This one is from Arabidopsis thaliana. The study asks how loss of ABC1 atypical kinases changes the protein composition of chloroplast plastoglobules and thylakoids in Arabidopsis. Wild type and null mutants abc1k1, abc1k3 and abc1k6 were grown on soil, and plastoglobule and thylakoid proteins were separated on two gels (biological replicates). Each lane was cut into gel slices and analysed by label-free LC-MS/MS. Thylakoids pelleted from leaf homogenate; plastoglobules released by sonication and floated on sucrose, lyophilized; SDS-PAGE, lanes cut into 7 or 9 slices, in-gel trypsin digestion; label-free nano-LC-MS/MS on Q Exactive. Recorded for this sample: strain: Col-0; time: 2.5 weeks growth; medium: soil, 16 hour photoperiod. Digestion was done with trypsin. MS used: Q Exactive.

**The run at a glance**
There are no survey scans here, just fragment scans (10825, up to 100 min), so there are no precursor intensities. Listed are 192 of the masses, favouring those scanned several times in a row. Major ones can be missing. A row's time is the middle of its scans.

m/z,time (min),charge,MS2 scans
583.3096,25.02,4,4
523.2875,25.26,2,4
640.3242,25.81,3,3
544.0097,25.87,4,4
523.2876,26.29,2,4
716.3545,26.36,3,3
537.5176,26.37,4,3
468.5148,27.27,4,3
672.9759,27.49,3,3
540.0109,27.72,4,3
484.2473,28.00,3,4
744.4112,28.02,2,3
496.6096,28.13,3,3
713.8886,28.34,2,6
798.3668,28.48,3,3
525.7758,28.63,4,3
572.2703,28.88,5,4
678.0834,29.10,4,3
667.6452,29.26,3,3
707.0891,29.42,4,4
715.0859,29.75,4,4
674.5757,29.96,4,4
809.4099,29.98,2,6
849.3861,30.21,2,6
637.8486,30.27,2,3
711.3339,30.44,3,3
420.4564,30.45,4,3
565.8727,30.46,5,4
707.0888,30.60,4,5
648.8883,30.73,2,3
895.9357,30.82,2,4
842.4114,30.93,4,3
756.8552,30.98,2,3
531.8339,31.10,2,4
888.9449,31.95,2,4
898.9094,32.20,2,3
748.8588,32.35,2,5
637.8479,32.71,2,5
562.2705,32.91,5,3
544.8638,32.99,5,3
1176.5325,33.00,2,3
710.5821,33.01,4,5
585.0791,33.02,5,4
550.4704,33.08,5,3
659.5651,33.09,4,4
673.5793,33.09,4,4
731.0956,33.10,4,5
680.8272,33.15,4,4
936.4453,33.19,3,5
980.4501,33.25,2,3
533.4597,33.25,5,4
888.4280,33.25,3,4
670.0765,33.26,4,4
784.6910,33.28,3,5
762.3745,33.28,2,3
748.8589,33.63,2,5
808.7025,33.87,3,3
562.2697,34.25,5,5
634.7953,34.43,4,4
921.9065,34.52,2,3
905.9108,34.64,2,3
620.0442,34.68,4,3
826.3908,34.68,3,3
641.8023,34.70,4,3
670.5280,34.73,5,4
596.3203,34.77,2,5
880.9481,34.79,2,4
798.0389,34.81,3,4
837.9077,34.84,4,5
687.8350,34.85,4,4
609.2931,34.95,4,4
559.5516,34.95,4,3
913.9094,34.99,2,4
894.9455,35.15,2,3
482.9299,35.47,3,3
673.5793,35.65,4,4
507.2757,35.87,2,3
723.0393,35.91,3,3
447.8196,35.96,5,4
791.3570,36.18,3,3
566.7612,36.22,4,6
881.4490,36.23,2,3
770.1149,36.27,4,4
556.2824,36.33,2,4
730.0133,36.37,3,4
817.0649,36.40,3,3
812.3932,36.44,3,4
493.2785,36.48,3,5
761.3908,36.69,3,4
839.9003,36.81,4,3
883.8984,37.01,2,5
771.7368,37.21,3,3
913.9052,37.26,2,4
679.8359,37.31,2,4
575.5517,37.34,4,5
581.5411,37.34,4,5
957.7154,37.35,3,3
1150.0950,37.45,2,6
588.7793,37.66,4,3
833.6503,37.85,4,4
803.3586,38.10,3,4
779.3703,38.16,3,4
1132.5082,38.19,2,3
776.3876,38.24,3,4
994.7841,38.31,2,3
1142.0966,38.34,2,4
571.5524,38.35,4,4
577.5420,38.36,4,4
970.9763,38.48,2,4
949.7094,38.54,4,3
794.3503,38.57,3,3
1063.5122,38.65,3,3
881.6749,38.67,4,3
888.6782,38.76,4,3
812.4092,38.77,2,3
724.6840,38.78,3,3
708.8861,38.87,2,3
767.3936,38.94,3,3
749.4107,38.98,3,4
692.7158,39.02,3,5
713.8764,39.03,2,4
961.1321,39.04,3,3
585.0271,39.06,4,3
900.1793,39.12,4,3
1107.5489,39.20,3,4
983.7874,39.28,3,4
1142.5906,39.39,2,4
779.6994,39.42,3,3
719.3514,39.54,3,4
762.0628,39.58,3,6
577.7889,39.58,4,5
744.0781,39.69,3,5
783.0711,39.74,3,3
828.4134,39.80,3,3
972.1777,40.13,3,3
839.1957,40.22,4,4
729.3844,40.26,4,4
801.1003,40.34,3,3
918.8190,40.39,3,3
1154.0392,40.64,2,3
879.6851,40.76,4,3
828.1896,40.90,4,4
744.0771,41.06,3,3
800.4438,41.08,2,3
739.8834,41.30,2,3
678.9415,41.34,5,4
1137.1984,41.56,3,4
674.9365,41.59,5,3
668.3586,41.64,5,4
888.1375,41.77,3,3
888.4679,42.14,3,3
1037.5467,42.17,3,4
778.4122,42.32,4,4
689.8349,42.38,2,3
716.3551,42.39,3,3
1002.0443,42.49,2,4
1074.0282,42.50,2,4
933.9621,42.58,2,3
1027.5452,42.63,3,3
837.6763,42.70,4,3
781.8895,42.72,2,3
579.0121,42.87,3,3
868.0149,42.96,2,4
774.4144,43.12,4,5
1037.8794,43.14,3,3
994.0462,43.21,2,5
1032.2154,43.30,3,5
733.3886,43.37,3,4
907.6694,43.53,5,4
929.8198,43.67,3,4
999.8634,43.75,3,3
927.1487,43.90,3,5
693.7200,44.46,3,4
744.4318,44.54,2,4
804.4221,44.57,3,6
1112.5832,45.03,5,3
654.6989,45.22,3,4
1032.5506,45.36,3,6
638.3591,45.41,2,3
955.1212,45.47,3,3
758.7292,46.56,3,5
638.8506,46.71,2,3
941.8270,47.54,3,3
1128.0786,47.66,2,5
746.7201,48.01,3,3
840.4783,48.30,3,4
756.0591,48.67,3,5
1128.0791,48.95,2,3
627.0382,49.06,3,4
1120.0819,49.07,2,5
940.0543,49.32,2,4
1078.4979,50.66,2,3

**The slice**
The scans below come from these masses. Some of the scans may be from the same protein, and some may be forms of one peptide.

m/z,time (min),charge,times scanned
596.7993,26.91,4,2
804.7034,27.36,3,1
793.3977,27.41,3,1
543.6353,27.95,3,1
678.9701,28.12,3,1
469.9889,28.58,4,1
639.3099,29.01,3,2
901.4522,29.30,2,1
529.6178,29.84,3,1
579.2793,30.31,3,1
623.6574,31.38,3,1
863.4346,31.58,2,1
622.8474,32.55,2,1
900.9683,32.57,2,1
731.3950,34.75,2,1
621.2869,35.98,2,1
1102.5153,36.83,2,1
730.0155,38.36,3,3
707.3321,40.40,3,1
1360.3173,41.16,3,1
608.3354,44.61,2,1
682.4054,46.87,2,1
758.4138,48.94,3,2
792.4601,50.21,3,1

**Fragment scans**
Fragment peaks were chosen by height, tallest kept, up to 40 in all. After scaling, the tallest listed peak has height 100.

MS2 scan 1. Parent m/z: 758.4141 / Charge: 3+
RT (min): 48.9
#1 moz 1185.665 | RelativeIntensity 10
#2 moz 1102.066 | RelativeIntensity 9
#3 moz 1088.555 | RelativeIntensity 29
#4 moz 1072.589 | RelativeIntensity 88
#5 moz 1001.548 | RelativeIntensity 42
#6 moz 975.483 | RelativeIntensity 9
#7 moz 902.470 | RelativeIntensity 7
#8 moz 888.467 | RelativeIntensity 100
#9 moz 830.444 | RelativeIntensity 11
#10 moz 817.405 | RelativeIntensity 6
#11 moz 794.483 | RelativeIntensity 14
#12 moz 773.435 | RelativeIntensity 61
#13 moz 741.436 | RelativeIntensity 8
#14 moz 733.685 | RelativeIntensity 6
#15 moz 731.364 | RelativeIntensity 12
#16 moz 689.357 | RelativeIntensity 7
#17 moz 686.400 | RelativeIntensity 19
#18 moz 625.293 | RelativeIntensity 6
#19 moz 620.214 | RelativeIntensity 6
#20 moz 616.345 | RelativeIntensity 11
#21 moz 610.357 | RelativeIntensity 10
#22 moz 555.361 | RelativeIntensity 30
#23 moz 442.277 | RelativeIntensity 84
What each peak is:
- 442.277: y4
- 555.361: y5
- 610.357: int. PLQTGL
- 686.400: y6
- 689.357: b6
- 773.435: y7
- 817.405: b7
- 888.467: y8
- 975.483: b9
- 1001.548: y9
- 1072.589: y10
- 1088.555: b10
- 1185.665: y11
Putative peptide: SVYEPLQTGLIAIDSMIPIGR
Estimated confidence: firm, 99%

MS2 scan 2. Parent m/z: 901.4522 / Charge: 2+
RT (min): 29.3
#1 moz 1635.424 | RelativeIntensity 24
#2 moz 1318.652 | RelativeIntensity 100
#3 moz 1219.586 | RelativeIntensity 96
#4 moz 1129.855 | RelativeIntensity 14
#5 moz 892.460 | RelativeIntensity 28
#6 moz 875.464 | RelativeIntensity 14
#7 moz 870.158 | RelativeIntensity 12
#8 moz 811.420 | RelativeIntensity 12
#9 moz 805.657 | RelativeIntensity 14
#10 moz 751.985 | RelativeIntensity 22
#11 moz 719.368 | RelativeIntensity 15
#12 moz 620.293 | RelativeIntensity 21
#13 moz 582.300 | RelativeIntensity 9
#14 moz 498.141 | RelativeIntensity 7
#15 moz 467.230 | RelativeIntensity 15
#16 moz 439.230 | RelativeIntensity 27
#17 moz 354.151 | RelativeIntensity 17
What each peak is:
- 467.230: b5-NH3
- 620.293: y6
- 719.368: y7
- 892.460: p-H2O 2+
- 1219.586: y12
- 1318.652: y13
Putative peptide: QANGIVTDQGVVSADAEK
Estimated confidence: tentative, 60%

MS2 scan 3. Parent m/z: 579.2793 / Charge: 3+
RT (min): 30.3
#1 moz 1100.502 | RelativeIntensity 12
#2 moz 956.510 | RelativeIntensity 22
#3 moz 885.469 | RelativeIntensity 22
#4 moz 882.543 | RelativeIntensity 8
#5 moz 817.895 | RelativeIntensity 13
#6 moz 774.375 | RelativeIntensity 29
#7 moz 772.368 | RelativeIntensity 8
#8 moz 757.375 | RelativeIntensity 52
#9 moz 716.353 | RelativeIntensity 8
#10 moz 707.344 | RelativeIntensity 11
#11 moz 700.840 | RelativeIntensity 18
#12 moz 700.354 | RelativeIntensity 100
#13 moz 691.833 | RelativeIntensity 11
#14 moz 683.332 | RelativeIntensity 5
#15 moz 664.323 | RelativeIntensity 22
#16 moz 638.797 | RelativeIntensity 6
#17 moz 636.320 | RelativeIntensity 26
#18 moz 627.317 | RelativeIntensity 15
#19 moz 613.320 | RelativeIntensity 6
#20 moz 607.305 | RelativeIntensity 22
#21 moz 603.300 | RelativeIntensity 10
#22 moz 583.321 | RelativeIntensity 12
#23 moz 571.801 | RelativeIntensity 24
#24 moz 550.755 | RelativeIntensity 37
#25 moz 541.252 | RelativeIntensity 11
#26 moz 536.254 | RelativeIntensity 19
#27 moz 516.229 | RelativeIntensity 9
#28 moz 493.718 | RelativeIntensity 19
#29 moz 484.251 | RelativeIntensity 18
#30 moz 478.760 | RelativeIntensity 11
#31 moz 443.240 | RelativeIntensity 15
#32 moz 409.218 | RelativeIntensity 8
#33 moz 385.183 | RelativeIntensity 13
What each peak is:
- 409.218: y3
- 443.240: y7 2+
- 478.760: y8 2+
- 571.801: y9 2+
- 603.300: y5
- 627.317: y10-H2O 2+
- 636.320: y10 2+
- 683.332: y6-NH3
- 691.833: y11-H2O 2+
- 700.354: y6
- 700.840: y11 2+
- 774.375: y12 2+
- 817.895: y13 2+
- 885.469: y7
- 956.510: y8
Putative peptide: TSFEEWAK[Carbamidomethyl]PGHFSR
Estimated confidence: tentative, 60%
Could also be: TSFEEWAKPGH[Carbamidomethyl]FSR, speculative, 10%
The peaks do not settle the modification site.

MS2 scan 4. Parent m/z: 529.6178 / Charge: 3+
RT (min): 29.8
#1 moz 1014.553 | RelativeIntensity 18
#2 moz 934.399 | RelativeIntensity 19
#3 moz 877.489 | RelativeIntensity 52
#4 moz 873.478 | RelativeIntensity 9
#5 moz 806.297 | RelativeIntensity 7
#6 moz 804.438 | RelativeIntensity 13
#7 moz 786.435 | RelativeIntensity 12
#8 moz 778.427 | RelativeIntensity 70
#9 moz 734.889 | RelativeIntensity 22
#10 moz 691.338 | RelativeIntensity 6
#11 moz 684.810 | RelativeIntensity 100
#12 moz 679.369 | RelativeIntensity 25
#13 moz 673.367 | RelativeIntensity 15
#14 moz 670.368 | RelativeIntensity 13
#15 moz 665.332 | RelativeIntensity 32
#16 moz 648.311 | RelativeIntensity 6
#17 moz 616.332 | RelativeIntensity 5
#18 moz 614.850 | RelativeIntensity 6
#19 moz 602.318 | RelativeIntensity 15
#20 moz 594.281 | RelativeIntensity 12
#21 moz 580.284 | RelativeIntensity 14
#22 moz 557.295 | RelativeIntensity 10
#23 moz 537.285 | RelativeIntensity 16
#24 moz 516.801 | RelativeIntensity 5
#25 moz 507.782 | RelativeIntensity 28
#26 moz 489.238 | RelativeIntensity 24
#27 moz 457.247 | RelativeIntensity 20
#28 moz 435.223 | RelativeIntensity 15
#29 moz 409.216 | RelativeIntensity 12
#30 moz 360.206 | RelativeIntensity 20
What each peak is:
- 409.216: y3
- 507.782: y8 2+
- 537.285: y4
- 614.850: y10 2+
- 616.332: b11-H2O 2+
- 648.311: y5-NH3
- 665.332: y5
- 670.368: y11-H2O 2+
- 679.369: y11 2+
- 734.889: y12-NH3 2+
- 778.427: y6
- 877.489: y7
- 1014.553: y8
Putative peptide: TQETLHVLQQAYR
Estimated confidence: firm, 99%

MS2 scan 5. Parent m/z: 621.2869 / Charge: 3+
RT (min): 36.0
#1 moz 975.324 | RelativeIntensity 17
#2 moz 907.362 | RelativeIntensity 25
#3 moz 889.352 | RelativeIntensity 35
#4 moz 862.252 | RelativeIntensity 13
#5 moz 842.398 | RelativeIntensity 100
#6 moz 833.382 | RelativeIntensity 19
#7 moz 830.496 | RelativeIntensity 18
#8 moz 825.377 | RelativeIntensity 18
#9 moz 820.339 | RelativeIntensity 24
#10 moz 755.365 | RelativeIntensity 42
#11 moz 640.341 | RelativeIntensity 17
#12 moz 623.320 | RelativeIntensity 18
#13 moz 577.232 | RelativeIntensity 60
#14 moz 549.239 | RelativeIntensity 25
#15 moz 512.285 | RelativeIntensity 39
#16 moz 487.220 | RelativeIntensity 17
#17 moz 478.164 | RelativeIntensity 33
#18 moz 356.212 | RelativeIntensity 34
What each peak is:
- 478.164: b4
- 512.285: y5
- 549.239: a5
- 577.232: b5
- 623.320: y6-NH3
- 640.341: y6
- 755.365: y7
- 820.339: b7
- 825.377: y8-NH3
- 842.398: y8
- 889.352: b8-H2O
- 907.362: b8
Putative peptide: M[Oxidation]QSDVWGSISDQGVVTH
Estimated confidence: firm, 99%

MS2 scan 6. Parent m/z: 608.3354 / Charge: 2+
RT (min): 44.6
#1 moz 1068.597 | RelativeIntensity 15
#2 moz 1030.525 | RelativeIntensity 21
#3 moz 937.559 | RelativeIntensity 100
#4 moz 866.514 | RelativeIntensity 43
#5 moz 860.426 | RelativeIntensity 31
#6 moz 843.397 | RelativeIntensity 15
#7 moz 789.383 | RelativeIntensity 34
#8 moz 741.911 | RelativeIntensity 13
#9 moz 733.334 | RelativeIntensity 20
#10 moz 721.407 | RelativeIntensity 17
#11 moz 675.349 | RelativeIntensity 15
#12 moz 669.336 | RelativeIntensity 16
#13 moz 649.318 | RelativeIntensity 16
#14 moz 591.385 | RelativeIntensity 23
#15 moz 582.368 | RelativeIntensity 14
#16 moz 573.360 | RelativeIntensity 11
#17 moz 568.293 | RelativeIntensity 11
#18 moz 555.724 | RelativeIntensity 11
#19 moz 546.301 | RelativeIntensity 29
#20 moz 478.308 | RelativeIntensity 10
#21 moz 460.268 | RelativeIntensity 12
What each peak is:
- 478.308: y4
- 591.385: y5
- 866.514: y7
- 937.559: y8
- 1068.597: y9
Putative peptide: FMAFQLLAFK
Estimated confidence: firm, 99%

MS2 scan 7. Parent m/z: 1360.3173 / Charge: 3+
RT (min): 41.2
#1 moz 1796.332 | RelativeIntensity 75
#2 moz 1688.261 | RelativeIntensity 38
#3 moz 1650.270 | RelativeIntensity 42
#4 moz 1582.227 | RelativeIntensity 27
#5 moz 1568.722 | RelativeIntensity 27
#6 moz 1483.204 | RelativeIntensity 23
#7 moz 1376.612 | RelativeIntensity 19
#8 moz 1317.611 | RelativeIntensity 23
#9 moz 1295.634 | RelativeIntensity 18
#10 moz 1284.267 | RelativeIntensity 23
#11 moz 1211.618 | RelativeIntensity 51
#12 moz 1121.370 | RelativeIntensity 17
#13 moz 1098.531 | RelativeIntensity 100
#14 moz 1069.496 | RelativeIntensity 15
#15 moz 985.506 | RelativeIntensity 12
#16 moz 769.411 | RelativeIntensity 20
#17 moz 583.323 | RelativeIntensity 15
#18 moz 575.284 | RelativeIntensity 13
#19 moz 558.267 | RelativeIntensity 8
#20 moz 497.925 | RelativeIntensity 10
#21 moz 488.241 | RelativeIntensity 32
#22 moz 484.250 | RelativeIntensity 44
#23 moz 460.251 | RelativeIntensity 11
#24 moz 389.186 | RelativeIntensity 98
What each peak is: none
Putative peptide: no confident match

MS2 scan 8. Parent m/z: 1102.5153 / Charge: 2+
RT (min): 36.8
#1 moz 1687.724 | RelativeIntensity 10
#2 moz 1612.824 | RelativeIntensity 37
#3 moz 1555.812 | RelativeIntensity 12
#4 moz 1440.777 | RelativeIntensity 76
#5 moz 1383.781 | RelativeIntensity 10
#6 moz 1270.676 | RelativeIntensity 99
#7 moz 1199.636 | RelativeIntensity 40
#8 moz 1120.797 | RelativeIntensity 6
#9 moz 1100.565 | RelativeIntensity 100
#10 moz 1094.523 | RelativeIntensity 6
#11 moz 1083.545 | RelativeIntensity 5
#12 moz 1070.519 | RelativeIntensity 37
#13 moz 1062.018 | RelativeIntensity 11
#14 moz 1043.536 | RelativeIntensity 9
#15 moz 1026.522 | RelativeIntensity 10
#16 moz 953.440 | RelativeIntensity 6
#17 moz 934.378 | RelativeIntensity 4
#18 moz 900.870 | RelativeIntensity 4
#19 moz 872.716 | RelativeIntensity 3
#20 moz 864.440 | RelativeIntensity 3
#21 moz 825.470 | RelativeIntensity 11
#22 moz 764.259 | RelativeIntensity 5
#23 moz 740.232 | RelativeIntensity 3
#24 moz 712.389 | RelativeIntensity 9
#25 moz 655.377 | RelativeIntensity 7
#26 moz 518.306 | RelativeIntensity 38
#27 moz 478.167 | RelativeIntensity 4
What each peak is:
- 1026.522: y10-NH3
- 1043.536: y10
- 1070.519: p-CH4SO 2+
- 1083.545: y11-NH3
- 1100.565: y11
- 1199.636: y12
Putative peptide: DEREAM[Oxidation]EAGVGNIAIDGSEPK
Estimated confidence: tentative, 60%

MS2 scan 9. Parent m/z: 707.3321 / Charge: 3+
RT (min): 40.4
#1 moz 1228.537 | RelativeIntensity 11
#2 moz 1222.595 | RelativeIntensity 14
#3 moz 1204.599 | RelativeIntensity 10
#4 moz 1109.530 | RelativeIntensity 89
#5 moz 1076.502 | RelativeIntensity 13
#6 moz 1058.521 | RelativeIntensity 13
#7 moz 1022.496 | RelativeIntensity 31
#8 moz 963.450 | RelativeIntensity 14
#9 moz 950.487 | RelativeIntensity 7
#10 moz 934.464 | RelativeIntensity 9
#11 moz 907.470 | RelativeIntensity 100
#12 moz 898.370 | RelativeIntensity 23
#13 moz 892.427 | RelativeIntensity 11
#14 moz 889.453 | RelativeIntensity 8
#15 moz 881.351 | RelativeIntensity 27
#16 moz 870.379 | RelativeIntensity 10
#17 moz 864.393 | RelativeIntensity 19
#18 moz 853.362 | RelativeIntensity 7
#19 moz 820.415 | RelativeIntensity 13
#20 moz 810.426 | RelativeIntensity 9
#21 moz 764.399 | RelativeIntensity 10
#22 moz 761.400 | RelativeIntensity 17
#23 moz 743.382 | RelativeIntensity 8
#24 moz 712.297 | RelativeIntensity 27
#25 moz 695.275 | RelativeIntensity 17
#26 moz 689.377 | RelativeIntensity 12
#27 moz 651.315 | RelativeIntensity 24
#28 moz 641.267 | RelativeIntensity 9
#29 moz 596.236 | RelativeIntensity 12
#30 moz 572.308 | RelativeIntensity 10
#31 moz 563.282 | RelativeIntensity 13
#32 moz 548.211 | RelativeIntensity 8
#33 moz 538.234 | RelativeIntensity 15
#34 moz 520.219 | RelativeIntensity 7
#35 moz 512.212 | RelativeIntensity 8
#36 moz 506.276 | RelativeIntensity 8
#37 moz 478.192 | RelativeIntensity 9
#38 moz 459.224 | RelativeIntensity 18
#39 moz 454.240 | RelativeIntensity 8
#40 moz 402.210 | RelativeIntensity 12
What each peak is:
- 454.240: y9 2+
- 459.224: y5
- 506.276: int. PTHIG
- 512.212: b4
- 572.308: y6
- 641.267: b5
- 695.275: b6-NH3
- 712.297: b6
- 810.426: y8
- 870.379: a7
- 881.351: b7-NH3
- 889.453: y9-H2O
- 898.370: b7
- 907.470: y9
- 1022.496: y10
- 1109.530: y11
- 1204.599: y12-H2O
- 1222.595: y12
Putative peptide: FSNYEAWLSDPTHIGPSAQ
Estimated confidence: firm, 99%

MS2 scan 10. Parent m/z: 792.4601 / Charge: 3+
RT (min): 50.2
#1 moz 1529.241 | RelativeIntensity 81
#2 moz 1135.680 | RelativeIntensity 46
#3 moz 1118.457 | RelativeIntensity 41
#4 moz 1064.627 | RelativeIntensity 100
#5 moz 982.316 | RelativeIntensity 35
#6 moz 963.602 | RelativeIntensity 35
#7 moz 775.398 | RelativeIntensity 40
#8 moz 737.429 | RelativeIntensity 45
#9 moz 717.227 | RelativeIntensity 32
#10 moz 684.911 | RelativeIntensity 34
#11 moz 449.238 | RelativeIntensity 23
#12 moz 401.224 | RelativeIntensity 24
What each peak is:
- 737.429: y6
- 963.602: y8
- 1064.627: y9
- 1135.680: y10
Putative peptide: TVGSAVAAGSLVNLATILYLNSIK
Estimated confidence: tentative, 60%

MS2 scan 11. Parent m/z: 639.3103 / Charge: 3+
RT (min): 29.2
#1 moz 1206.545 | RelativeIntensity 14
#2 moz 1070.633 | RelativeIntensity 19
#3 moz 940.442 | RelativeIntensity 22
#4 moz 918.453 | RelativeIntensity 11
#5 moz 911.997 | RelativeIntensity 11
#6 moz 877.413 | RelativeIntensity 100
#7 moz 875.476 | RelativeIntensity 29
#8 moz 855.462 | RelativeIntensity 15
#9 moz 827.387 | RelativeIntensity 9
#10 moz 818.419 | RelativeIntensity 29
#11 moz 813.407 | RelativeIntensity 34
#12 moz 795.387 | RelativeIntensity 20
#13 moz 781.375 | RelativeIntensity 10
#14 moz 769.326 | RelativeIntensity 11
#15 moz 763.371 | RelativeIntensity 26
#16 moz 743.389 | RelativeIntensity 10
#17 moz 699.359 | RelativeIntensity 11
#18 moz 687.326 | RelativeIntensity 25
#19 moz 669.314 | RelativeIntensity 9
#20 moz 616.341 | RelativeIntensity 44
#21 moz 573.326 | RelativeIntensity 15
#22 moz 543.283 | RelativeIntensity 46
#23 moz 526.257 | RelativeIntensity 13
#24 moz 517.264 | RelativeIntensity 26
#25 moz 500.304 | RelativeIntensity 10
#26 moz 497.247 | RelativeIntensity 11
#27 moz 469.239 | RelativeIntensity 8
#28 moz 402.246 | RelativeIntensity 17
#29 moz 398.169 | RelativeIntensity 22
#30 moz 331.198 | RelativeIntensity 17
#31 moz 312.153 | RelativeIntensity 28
What each peak is:
- 312.153: b3-H2O
- 331.198: y3
- 398.169: int. NPAD
- 517.264: y5
- 526.257: b5-NH3
- 543.283: b5
- 687.326: y13 2+
- 763.371: y7
- 877.413: y8
- 940.442: b9
Putative peptide: ISEVNPADNVNM[Oxidation]VDASPK
Estimated confidence: good, 90%

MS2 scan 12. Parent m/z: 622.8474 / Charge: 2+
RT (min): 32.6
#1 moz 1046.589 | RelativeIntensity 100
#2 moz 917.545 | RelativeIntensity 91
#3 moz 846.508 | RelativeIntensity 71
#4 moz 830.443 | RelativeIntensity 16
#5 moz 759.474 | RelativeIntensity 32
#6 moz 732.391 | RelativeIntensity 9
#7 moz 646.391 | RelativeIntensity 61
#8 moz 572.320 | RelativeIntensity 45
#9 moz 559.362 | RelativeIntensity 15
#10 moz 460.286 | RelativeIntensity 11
What each peak is:
- 460.286: y4
- 559.362: y5
- 572.320: y11 2+
- 646.391: y6
- 759.474: y7
- 846.508: y8
- 917.545: y9
- 1046.589: y10
Putative peptide: TPEASISVALTR
Estimated confidence: firm, 99%

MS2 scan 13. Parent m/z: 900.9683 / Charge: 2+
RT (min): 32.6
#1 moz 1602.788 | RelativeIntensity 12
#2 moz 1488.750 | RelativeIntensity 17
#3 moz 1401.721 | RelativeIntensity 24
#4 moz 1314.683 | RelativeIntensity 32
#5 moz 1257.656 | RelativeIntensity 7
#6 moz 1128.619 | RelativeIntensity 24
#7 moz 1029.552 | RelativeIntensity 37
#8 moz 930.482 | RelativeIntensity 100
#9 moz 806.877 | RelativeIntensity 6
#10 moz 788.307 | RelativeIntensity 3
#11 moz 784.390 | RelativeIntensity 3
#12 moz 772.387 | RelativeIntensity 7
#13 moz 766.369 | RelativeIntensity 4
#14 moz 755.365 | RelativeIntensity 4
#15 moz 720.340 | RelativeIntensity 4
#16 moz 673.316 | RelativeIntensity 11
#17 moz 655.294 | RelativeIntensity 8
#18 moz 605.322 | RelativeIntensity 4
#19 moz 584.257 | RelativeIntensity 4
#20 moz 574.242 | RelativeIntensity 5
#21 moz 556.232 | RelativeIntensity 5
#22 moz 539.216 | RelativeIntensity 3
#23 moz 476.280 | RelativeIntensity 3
What each peak is:
- 476.280: y4
- 584.257: int. PLDEE
- 605.322: y5
- 673.316: b7
- 720.340: y6
- 755.365: b8-NH3
- 772.387: b8
- 930.482: y8
- 1029.552: y9
- 1128.619: y10
- 1257.656: y11
- 1314.683: y12
- 1401.721: y13
- 1488.750: y14
- 1602.788: y15
Putative peptide: VVNSSGEVVPLDEESIK
Estimated confidence: firm, 99%

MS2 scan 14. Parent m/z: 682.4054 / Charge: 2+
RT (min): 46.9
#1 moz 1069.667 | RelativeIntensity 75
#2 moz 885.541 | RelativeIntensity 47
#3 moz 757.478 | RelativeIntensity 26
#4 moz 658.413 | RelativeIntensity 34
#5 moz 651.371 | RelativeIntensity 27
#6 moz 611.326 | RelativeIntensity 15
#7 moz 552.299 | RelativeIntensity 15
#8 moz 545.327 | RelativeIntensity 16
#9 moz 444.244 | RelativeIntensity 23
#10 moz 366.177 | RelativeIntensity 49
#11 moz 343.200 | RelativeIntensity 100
What each peak is:
- 366.177: b3
- 545.327: y5
- 658.413: y6
- 757.478: y7
- 885.541: y8
- 1069.667: y10
Putative peptide: FFALQVLEGVIK
Estimated confidence: firm, 99%

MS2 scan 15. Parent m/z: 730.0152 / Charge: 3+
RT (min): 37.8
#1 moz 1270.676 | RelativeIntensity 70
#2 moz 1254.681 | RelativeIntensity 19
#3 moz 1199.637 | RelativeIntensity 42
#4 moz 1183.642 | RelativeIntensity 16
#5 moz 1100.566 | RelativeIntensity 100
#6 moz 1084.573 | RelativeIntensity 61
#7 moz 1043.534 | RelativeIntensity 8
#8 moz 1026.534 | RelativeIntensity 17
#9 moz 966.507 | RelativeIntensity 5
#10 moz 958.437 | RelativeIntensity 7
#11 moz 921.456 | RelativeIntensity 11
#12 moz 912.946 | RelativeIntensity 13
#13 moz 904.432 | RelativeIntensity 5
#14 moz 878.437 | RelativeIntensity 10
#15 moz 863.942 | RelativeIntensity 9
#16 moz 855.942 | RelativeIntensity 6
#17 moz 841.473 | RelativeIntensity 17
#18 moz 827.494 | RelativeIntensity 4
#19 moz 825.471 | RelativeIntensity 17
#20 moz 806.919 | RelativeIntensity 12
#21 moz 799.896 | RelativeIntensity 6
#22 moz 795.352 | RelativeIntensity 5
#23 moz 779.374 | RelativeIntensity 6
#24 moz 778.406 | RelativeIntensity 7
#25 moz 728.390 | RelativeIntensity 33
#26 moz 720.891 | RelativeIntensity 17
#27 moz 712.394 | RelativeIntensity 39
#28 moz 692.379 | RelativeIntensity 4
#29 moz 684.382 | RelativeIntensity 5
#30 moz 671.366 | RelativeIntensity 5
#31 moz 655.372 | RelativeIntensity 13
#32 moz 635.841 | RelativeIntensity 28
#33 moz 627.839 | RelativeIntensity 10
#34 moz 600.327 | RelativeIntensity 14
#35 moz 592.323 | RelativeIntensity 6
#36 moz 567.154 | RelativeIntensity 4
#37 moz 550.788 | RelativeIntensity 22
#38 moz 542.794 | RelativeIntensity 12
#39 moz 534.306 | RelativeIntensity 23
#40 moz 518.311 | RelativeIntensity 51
What each peak is:
- 550.788: y11 2+
- 600.327: y12 2+
- 1100.566: y11
- 1199.637: y12
Putative peptide: DEREAMEAGVGNIAIDGSEPK
Estimated confidence: tentative, 60%

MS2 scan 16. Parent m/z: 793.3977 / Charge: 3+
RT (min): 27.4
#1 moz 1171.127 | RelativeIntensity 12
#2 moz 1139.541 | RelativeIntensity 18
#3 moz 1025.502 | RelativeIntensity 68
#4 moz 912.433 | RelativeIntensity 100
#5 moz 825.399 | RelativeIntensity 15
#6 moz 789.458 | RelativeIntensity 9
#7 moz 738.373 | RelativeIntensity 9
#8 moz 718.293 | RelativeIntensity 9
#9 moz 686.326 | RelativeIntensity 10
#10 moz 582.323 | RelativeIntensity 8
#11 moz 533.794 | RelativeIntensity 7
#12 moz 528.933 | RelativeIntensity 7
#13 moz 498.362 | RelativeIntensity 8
What each peak is:
- 738.373: y7
- 825.399: y8
- 912.433: y9
- 1025.502: y10
- 1139.541: y11
Putative peptide: TLNPEIKDEQANISSTTSSSQK
Estimated confidence: tentative, 60%

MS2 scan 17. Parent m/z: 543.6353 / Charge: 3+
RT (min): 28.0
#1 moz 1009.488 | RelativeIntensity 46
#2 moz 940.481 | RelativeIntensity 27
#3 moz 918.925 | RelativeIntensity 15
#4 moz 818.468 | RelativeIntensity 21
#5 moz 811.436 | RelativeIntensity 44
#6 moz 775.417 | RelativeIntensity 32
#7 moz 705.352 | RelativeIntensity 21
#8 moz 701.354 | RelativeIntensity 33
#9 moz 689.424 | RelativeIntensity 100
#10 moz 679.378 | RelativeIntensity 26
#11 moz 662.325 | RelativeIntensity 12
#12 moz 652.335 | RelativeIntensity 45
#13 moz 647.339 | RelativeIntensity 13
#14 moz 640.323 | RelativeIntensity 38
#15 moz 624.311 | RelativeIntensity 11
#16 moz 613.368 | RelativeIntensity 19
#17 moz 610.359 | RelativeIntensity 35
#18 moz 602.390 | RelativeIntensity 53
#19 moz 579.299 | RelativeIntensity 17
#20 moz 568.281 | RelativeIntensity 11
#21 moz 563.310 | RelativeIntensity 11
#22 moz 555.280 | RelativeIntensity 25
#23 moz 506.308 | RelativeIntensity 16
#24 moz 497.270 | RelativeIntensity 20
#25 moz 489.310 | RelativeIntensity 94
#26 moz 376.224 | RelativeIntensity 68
What each peak is:
- 376.224: y4
- 489.310: y5
- 497.270: b5
- 602.390: y6
- 610.359: b6
- 679.378: b7-H2O
- 689.424: y7
- 811.436: b8
- 818.468: y8
- 940.481: b9
- 1009.488: b10-H2O
Putative peptide: KPPSSISNESLLASAK
Estimated confidence: good, 90%

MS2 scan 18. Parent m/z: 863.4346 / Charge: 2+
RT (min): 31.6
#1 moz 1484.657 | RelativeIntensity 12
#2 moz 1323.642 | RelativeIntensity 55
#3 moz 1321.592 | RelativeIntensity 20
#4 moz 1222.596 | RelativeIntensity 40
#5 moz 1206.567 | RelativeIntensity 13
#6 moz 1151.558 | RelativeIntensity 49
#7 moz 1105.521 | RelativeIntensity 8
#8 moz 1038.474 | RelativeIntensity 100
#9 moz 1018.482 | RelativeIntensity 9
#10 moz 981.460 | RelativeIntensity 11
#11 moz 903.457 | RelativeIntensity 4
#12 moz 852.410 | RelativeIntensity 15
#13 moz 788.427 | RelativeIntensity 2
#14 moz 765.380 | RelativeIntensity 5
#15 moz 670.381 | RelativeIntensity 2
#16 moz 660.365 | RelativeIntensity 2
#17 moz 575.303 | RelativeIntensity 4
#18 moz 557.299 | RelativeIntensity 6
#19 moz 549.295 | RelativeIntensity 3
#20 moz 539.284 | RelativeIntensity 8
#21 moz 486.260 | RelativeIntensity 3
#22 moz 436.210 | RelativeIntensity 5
What each peak is:
- 436.210: y4
- 486.260: b5-H2O
- 549.295: y5
- 557.299: b6-H2O
- 575.303: b6
- 670.381: b7-H2O
- 765.380: y7
- 852.410: y8
- 981.460: y9
- 1038.474: y10
- 1151.558: y11
- 1222.596: y12
- 1323.642: y13
Putative peptide: TSTLTAIGESSEISSSR
Estimated confidence: firm, 99%

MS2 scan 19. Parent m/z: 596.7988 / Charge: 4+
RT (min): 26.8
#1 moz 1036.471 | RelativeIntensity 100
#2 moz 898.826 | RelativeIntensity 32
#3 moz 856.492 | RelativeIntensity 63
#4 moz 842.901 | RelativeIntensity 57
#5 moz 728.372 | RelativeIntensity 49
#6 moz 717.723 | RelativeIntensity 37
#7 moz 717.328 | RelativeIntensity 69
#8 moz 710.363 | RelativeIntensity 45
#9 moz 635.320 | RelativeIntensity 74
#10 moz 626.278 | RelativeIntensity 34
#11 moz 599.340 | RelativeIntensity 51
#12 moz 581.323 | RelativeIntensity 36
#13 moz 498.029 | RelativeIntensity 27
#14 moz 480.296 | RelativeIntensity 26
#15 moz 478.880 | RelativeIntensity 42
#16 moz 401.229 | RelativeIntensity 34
What each peak is:
- 401.229: b3
- 581.323: b5-H2O
- 599.340: b5
- 635.320: y11 2+
- 728.372: y13 2+
- 842.901: y16 2+
- 856.492: y8
Putative peptide: FRPPTTGGDSVM[Oxidation]EHPQTVGLNK
Estimated confidence: good, 90%

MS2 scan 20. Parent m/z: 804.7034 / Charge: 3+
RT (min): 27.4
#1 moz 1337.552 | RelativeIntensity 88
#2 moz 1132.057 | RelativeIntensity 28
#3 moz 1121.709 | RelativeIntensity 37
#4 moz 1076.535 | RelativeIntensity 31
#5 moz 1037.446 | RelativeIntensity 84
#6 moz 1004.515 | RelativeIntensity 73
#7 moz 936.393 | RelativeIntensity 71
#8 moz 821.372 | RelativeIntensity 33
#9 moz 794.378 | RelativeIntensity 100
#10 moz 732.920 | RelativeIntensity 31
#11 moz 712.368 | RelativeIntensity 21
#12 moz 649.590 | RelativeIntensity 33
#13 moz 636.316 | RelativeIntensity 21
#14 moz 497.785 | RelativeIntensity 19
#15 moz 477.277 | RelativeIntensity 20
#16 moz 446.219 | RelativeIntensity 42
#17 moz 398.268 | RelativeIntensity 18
What each peak is:
- 446.219: b9 2+
- 636.316: b6
- 794.378: b8
- 821.372: y8
- 936.393: y9
- 1004.515: b10
- 1037.446: y10
- 1337.552: y13
Putative peptide: GIHNDVTGPIAGNETDNDDSVSGK
Estimated confidence: good, 90%

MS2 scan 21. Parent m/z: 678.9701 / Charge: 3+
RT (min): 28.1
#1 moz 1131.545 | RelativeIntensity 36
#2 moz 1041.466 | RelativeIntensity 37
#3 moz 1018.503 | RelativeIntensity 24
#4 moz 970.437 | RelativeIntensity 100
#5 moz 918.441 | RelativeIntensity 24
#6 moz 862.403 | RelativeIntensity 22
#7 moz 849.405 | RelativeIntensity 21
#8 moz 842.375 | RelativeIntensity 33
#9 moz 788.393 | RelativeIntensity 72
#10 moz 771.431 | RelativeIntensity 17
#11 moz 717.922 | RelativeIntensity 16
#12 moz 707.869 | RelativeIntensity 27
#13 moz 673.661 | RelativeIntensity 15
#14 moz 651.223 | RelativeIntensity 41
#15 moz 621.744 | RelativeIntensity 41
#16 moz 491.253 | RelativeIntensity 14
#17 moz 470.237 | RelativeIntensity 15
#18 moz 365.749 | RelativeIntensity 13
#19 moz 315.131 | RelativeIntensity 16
What each peak is:
- 315.131: b3
- 842.375: y7
- 970.437: y9
- 1041.466: y10
Putative peptide: ANESFINM[Oxidation]AAGANEEASHR
Estimated confidence: tentative, 60%

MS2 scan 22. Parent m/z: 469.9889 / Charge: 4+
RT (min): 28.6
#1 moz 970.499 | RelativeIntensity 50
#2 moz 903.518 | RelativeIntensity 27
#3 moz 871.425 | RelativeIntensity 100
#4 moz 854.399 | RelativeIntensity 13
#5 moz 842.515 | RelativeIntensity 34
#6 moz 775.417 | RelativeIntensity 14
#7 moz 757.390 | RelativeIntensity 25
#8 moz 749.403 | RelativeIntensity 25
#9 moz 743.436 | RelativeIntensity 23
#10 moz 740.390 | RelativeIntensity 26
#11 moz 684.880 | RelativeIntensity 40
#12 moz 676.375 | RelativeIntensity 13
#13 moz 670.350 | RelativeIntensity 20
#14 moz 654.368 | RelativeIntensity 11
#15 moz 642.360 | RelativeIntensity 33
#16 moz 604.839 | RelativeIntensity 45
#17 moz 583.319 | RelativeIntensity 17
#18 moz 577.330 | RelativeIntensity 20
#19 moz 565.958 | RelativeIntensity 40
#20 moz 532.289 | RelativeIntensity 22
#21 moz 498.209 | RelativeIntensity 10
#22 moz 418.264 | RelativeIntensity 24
What each peak is:
- 418.264: y4
- 577.330: y10 2+
- 676.375: y12-NH3 2+
- 684.880: y12 2+
- 740.390: y13-H2O 2+
- 749.403: y13 2+
- 775.417: y7
- 903.518: y8
Putative peptide: YESENTHLKDELLSAK
Estimated confidence: good, 90%

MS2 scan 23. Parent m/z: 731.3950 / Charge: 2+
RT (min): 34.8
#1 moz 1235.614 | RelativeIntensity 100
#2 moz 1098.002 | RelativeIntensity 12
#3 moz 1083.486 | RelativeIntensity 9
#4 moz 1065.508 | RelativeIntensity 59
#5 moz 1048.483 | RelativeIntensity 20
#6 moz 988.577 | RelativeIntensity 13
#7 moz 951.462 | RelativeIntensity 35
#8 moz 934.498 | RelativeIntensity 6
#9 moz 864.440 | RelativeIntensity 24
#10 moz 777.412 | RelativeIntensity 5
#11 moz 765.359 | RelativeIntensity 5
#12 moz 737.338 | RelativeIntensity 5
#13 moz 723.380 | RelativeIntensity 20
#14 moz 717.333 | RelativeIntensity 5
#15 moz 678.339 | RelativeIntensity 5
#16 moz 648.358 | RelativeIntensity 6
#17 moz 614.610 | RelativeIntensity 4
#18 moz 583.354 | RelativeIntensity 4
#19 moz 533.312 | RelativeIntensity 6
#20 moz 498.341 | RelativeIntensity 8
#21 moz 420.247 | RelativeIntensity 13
What each peak is:
- 420.247: y4
- 648.358: y6
- 864.440: y8
- 951.462: y9
- 1048.483: y10-NH3
- 1065.508: y10
- 1235.614: y12
Putative peptide: LLGLNSSEDISSVK
Estimated confidence: firm, 99%

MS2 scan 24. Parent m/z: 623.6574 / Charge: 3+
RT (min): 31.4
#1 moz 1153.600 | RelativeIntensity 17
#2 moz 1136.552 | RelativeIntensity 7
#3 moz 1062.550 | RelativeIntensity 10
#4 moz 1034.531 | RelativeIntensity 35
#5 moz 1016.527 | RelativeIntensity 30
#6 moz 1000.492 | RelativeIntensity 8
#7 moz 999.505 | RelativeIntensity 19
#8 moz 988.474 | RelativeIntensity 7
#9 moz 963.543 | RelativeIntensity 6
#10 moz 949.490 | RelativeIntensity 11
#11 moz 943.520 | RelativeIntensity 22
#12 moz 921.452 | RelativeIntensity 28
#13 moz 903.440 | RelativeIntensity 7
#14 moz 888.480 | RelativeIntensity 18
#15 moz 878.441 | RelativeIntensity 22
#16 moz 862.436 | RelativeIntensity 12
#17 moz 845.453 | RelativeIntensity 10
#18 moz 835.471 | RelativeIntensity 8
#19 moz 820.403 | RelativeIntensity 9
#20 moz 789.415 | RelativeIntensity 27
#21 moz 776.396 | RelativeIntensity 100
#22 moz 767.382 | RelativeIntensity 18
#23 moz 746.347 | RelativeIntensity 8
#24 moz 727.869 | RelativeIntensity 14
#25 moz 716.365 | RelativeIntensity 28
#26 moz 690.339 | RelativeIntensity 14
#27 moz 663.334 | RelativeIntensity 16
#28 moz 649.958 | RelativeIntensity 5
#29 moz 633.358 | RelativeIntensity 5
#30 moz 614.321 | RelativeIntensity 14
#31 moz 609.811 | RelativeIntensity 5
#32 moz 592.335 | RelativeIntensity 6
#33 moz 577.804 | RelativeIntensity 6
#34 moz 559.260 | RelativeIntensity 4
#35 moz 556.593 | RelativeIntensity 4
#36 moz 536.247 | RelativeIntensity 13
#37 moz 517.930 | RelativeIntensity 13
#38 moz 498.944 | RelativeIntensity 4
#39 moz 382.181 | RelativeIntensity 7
What each peak is:
- 517.930: y14 3+
- 536.247: int. PETAH
- 690.339: y6
- 716.365: b7
- 727.869: y13 2+
- 776.396: y14 2+
- 789.415: y7
- 878.441: y16 2+
- 888.480: y8
- 999.505: y9-NH3
- 1062.550: b10-H2O
- 1153.600: y10
Putative peptide: LGFPETAHQVVNQAETK
Estimated confidence: firm, 99%

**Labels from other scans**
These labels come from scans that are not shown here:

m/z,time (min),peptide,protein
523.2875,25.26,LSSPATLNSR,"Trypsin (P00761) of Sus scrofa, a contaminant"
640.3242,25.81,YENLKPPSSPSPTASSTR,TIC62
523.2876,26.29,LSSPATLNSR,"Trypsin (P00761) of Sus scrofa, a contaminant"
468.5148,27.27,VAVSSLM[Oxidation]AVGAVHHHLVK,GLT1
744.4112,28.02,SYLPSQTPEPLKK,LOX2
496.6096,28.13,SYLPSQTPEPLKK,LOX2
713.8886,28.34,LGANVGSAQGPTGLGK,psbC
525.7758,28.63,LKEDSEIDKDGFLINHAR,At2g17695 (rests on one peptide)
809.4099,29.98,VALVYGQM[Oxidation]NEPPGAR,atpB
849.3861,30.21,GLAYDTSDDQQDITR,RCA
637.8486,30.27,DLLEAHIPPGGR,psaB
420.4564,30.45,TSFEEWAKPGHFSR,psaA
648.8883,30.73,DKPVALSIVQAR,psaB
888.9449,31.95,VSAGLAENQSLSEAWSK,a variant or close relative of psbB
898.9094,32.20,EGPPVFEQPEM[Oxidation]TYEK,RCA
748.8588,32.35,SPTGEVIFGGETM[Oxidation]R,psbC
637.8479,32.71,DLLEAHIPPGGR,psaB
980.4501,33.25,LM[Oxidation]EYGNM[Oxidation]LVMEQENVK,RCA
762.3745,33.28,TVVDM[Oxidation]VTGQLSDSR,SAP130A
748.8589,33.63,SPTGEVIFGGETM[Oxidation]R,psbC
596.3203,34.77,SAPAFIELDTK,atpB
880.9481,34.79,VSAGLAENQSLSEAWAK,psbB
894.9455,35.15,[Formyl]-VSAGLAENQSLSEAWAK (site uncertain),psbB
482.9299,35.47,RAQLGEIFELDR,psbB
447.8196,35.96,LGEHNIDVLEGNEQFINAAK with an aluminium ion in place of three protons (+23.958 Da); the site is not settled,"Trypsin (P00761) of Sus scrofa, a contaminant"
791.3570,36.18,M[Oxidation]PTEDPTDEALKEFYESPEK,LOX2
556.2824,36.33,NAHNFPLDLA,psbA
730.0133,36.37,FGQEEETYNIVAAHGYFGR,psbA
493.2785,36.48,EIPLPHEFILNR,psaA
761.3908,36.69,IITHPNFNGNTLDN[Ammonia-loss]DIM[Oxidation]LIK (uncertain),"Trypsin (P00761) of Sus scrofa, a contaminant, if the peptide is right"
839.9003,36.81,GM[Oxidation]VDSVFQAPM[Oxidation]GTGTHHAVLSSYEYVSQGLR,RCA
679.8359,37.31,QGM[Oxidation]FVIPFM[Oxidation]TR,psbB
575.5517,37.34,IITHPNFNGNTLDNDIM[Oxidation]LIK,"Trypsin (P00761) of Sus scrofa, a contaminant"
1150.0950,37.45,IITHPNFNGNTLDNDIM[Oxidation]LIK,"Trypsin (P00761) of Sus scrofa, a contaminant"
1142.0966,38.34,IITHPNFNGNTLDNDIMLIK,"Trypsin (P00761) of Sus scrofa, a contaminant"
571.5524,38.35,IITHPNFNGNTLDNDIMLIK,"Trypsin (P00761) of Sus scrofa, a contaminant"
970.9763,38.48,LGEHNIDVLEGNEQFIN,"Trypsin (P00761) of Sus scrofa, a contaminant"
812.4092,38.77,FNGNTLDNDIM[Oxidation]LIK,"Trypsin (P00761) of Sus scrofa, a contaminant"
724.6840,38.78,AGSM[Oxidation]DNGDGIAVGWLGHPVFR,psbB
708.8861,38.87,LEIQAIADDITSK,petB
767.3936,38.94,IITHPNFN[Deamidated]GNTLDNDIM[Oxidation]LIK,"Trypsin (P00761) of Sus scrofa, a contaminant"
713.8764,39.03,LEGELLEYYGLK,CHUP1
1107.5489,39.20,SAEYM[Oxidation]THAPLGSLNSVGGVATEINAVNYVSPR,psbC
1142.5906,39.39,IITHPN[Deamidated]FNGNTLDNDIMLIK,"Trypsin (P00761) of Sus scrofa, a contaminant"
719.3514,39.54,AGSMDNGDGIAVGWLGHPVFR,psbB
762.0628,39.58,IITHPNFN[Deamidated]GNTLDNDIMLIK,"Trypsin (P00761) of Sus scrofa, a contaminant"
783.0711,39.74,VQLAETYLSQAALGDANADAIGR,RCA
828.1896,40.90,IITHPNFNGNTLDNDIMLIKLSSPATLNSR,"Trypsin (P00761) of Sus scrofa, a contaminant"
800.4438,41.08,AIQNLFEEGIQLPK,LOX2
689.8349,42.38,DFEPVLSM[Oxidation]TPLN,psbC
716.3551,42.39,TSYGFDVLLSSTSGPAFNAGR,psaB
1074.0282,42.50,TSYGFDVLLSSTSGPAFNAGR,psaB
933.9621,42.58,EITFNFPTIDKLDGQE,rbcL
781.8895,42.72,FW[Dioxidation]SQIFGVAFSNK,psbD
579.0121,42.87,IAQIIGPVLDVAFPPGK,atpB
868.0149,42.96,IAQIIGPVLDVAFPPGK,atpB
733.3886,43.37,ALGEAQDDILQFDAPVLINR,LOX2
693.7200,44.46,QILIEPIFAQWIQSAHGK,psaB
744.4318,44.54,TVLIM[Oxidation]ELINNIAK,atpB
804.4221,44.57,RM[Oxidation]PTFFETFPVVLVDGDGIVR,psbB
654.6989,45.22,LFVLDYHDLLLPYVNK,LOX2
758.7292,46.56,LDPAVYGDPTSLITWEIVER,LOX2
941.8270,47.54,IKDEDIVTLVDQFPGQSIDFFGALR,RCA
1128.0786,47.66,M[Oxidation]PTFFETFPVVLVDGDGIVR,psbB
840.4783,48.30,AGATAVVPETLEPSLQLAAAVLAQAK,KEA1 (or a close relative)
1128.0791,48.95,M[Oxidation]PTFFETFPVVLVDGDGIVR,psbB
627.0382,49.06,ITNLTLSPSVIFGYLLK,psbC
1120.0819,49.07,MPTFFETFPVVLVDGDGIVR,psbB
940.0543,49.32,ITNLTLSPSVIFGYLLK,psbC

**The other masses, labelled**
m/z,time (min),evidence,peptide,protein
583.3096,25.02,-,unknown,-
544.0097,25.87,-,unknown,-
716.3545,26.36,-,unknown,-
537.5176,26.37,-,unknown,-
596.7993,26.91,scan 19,FRPPTTGGDSVM[Oxidation]EHPQTVGLNK,NRPA1
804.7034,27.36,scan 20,GIHNDVTGPIAGNETDNDDSVSGK,NRPA1
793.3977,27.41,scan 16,TLNPEIKDEQANISSTTSSSQK (uncertain),"EMB1270, if the peptide is right"
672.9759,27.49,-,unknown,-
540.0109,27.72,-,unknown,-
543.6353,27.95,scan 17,KPPSSISNESLLASAK,hypothetical protein (A0A7G2EEM9)
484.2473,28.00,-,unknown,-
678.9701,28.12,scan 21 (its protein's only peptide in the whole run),ANESFINM[Oxidation]AAGANEEASHR (uncertain),"UTR6, if the peptide is right (rests on one peptide)"
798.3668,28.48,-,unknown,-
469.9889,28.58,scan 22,YESENTHLKDELLSAK,WIT1/2 N-terminal helical bundle domain-containing protein (A0A178VW20)
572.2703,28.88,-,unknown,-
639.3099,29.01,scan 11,ISEVNPADNVNM[Oxidation]VDASPK,EMB2765 (A0A178VV92)
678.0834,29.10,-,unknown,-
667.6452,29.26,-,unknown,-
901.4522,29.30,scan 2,QANGIVTDQGVVSADAEK (uncertain),"DRP3A, if the peptide is right"
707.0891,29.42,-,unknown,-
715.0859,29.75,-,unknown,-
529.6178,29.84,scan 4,TQETLHVLQQAYR,DRP3A
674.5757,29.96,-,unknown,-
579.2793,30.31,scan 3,TSFEEWAK[Carbamidomethyl]PGHFSR (uncertain),"psaA, if the peptide is right"
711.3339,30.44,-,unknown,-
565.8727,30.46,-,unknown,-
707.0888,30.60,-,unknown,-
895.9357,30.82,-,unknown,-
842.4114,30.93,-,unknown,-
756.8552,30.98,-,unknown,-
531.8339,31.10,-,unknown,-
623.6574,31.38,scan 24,LGFPETAHQVVNQAETK,EMB1270
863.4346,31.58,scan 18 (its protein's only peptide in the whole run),TSTLTAIGESSEISSSR,BCHC2 (rests on one peptide)
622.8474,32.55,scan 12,TPEASISVALTR,RLT1
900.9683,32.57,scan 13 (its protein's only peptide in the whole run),VVNSSGEVVPLDEESIK,ACA2 (rests on one peptide)
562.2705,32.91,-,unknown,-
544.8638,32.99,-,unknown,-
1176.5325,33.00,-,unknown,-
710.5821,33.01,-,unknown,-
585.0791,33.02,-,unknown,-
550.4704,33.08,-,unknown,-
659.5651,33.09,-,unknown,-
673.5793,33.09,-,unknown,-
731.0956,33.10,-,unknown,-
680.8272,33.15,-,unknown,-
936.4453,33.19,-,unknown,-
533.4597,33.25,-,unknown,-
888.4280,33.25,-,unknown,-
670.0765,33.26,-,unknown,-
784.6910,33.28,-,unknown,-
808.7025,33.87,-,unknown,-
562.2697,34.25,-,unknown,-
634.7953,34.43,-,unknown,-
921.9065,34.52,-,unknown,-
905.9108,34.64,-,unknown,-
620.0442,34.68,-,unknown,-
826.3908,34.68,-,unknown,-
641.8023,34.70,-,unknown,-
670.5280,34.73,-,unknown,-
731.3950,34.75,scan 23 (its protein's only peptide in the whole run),LLGLNSSEDISSVK,MIP2 (rests on one peptide)
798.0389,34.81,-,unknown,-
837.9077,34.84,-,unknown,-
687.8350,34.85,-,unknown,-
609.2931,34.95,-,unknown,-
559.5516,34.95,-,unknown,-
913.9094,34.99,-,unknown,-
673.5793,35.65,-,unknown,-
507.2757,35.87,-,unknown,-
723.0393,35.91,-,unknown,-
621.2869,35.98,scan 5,M[Oxidation]QSDVWGSISDQGVVTH,psaA
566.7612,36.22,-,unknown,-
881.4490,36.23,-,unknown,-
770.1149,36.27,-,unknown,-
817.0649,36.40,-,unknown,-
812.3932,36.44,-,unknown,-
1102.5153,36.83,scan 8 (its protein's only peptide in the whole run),DEREAM[Oxidation]EAGVGNIAIDGSEPK (uncertain),"non-specific serine/threonine protein kinase (A0A5S9XIP6), if the peptide is right (rests on one peptide)"
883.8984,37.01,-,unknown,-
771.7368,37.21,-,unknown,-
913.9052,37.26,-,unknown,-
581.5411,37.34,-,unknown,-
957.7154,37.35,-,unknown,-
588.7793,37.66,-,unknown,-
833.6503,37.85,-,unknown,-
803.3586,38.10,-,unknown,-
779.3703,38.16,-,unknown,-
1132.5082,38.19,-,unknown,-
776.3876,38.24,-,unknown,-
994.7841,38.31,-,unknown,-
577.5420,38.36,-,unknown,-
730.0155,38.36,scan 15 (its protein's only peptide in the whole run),DEREAMEAGVGNIAIDGSEPK (uncertain),"non-specific serine/threonine protein kinase (A0A5S9XIP6), if the peptide is right (rests on one peptide)"
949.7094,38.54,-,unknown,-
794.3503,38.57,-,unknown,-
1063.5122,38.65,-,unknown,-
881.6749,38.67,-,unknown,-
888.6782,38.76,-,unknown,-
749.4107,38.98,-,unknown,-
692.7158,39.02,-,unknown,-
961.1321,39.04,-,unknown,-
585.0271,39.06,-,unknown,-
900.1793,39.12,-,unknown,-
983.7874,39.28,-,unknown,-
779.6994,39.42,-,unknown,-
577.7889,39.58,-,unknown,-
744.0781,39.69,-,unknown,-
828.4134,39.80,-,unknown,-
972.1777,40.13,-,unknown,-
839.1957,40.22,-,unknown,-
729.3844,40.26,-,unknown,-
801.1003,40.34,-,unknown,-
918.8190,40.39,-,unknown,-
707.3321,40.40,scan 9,FSNYEAWLSDPTHIGPSAQ,psaA
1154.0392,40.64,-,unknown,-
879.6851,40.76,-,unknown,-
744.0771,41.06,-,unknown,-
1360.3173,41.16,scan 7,unknown,-
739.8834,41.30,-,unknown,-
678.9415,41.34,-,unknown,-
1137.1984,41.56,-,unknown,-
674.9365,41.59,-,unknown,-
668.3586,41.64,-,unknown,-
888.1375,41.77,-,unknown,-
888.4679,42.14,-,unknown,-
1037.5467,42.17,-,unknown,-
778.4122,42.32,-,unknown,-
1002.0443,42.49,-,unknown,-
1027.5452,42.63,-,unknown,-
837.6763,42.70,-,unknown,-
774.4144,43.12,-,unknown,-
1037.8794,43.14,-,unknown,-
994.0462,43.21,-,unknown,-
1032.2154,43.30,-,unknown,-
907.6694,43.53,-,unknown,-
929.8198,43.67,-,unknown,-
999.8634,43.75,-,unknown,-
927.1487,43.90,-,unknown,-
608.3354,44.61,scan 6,FMAFQLLAFK,EMB2765 (A0A178VV92)
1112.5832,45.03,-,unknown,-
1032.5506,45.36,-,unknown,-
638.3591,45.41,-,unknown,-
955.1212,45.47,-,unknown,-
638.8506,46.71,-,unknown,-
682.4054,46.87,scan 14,FFALQVLEGVIK,XPO1 (or a close relative)
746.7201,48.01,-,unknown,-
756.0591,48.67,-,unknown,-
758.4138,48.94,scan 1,SVYEPLQTGLIAIDSMIPIGR,atpA
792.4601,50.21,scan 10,TVGSAVAAGSLVNLATILYLNSIK (uncertain),"ABC1K8, if the peptide is right"
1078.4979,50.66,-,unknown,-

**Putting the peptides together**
- Scans 5 and 9: 2 peptides of Photosystem I P700 chlorophyll a apoprotein A1 (psaA, P56766). These scans cover residues 95-113 and 612-628 of its 750 residues. Scan 3 may belong here too.
- Scans 6 and 11: 2 peptides of EMB2765 (AXX17_At2g35650, A0A178VV92). These scans cover residues 381-390 and 821-838 of its 1509 residues.
- Scans 19 and 20: 2 peptides of DNA-directed RNA polymerase I subunit 1 (NRPA1, Q9SVY0). These scans cover residues 353-374 and 1312-1335 of its 1670 residues.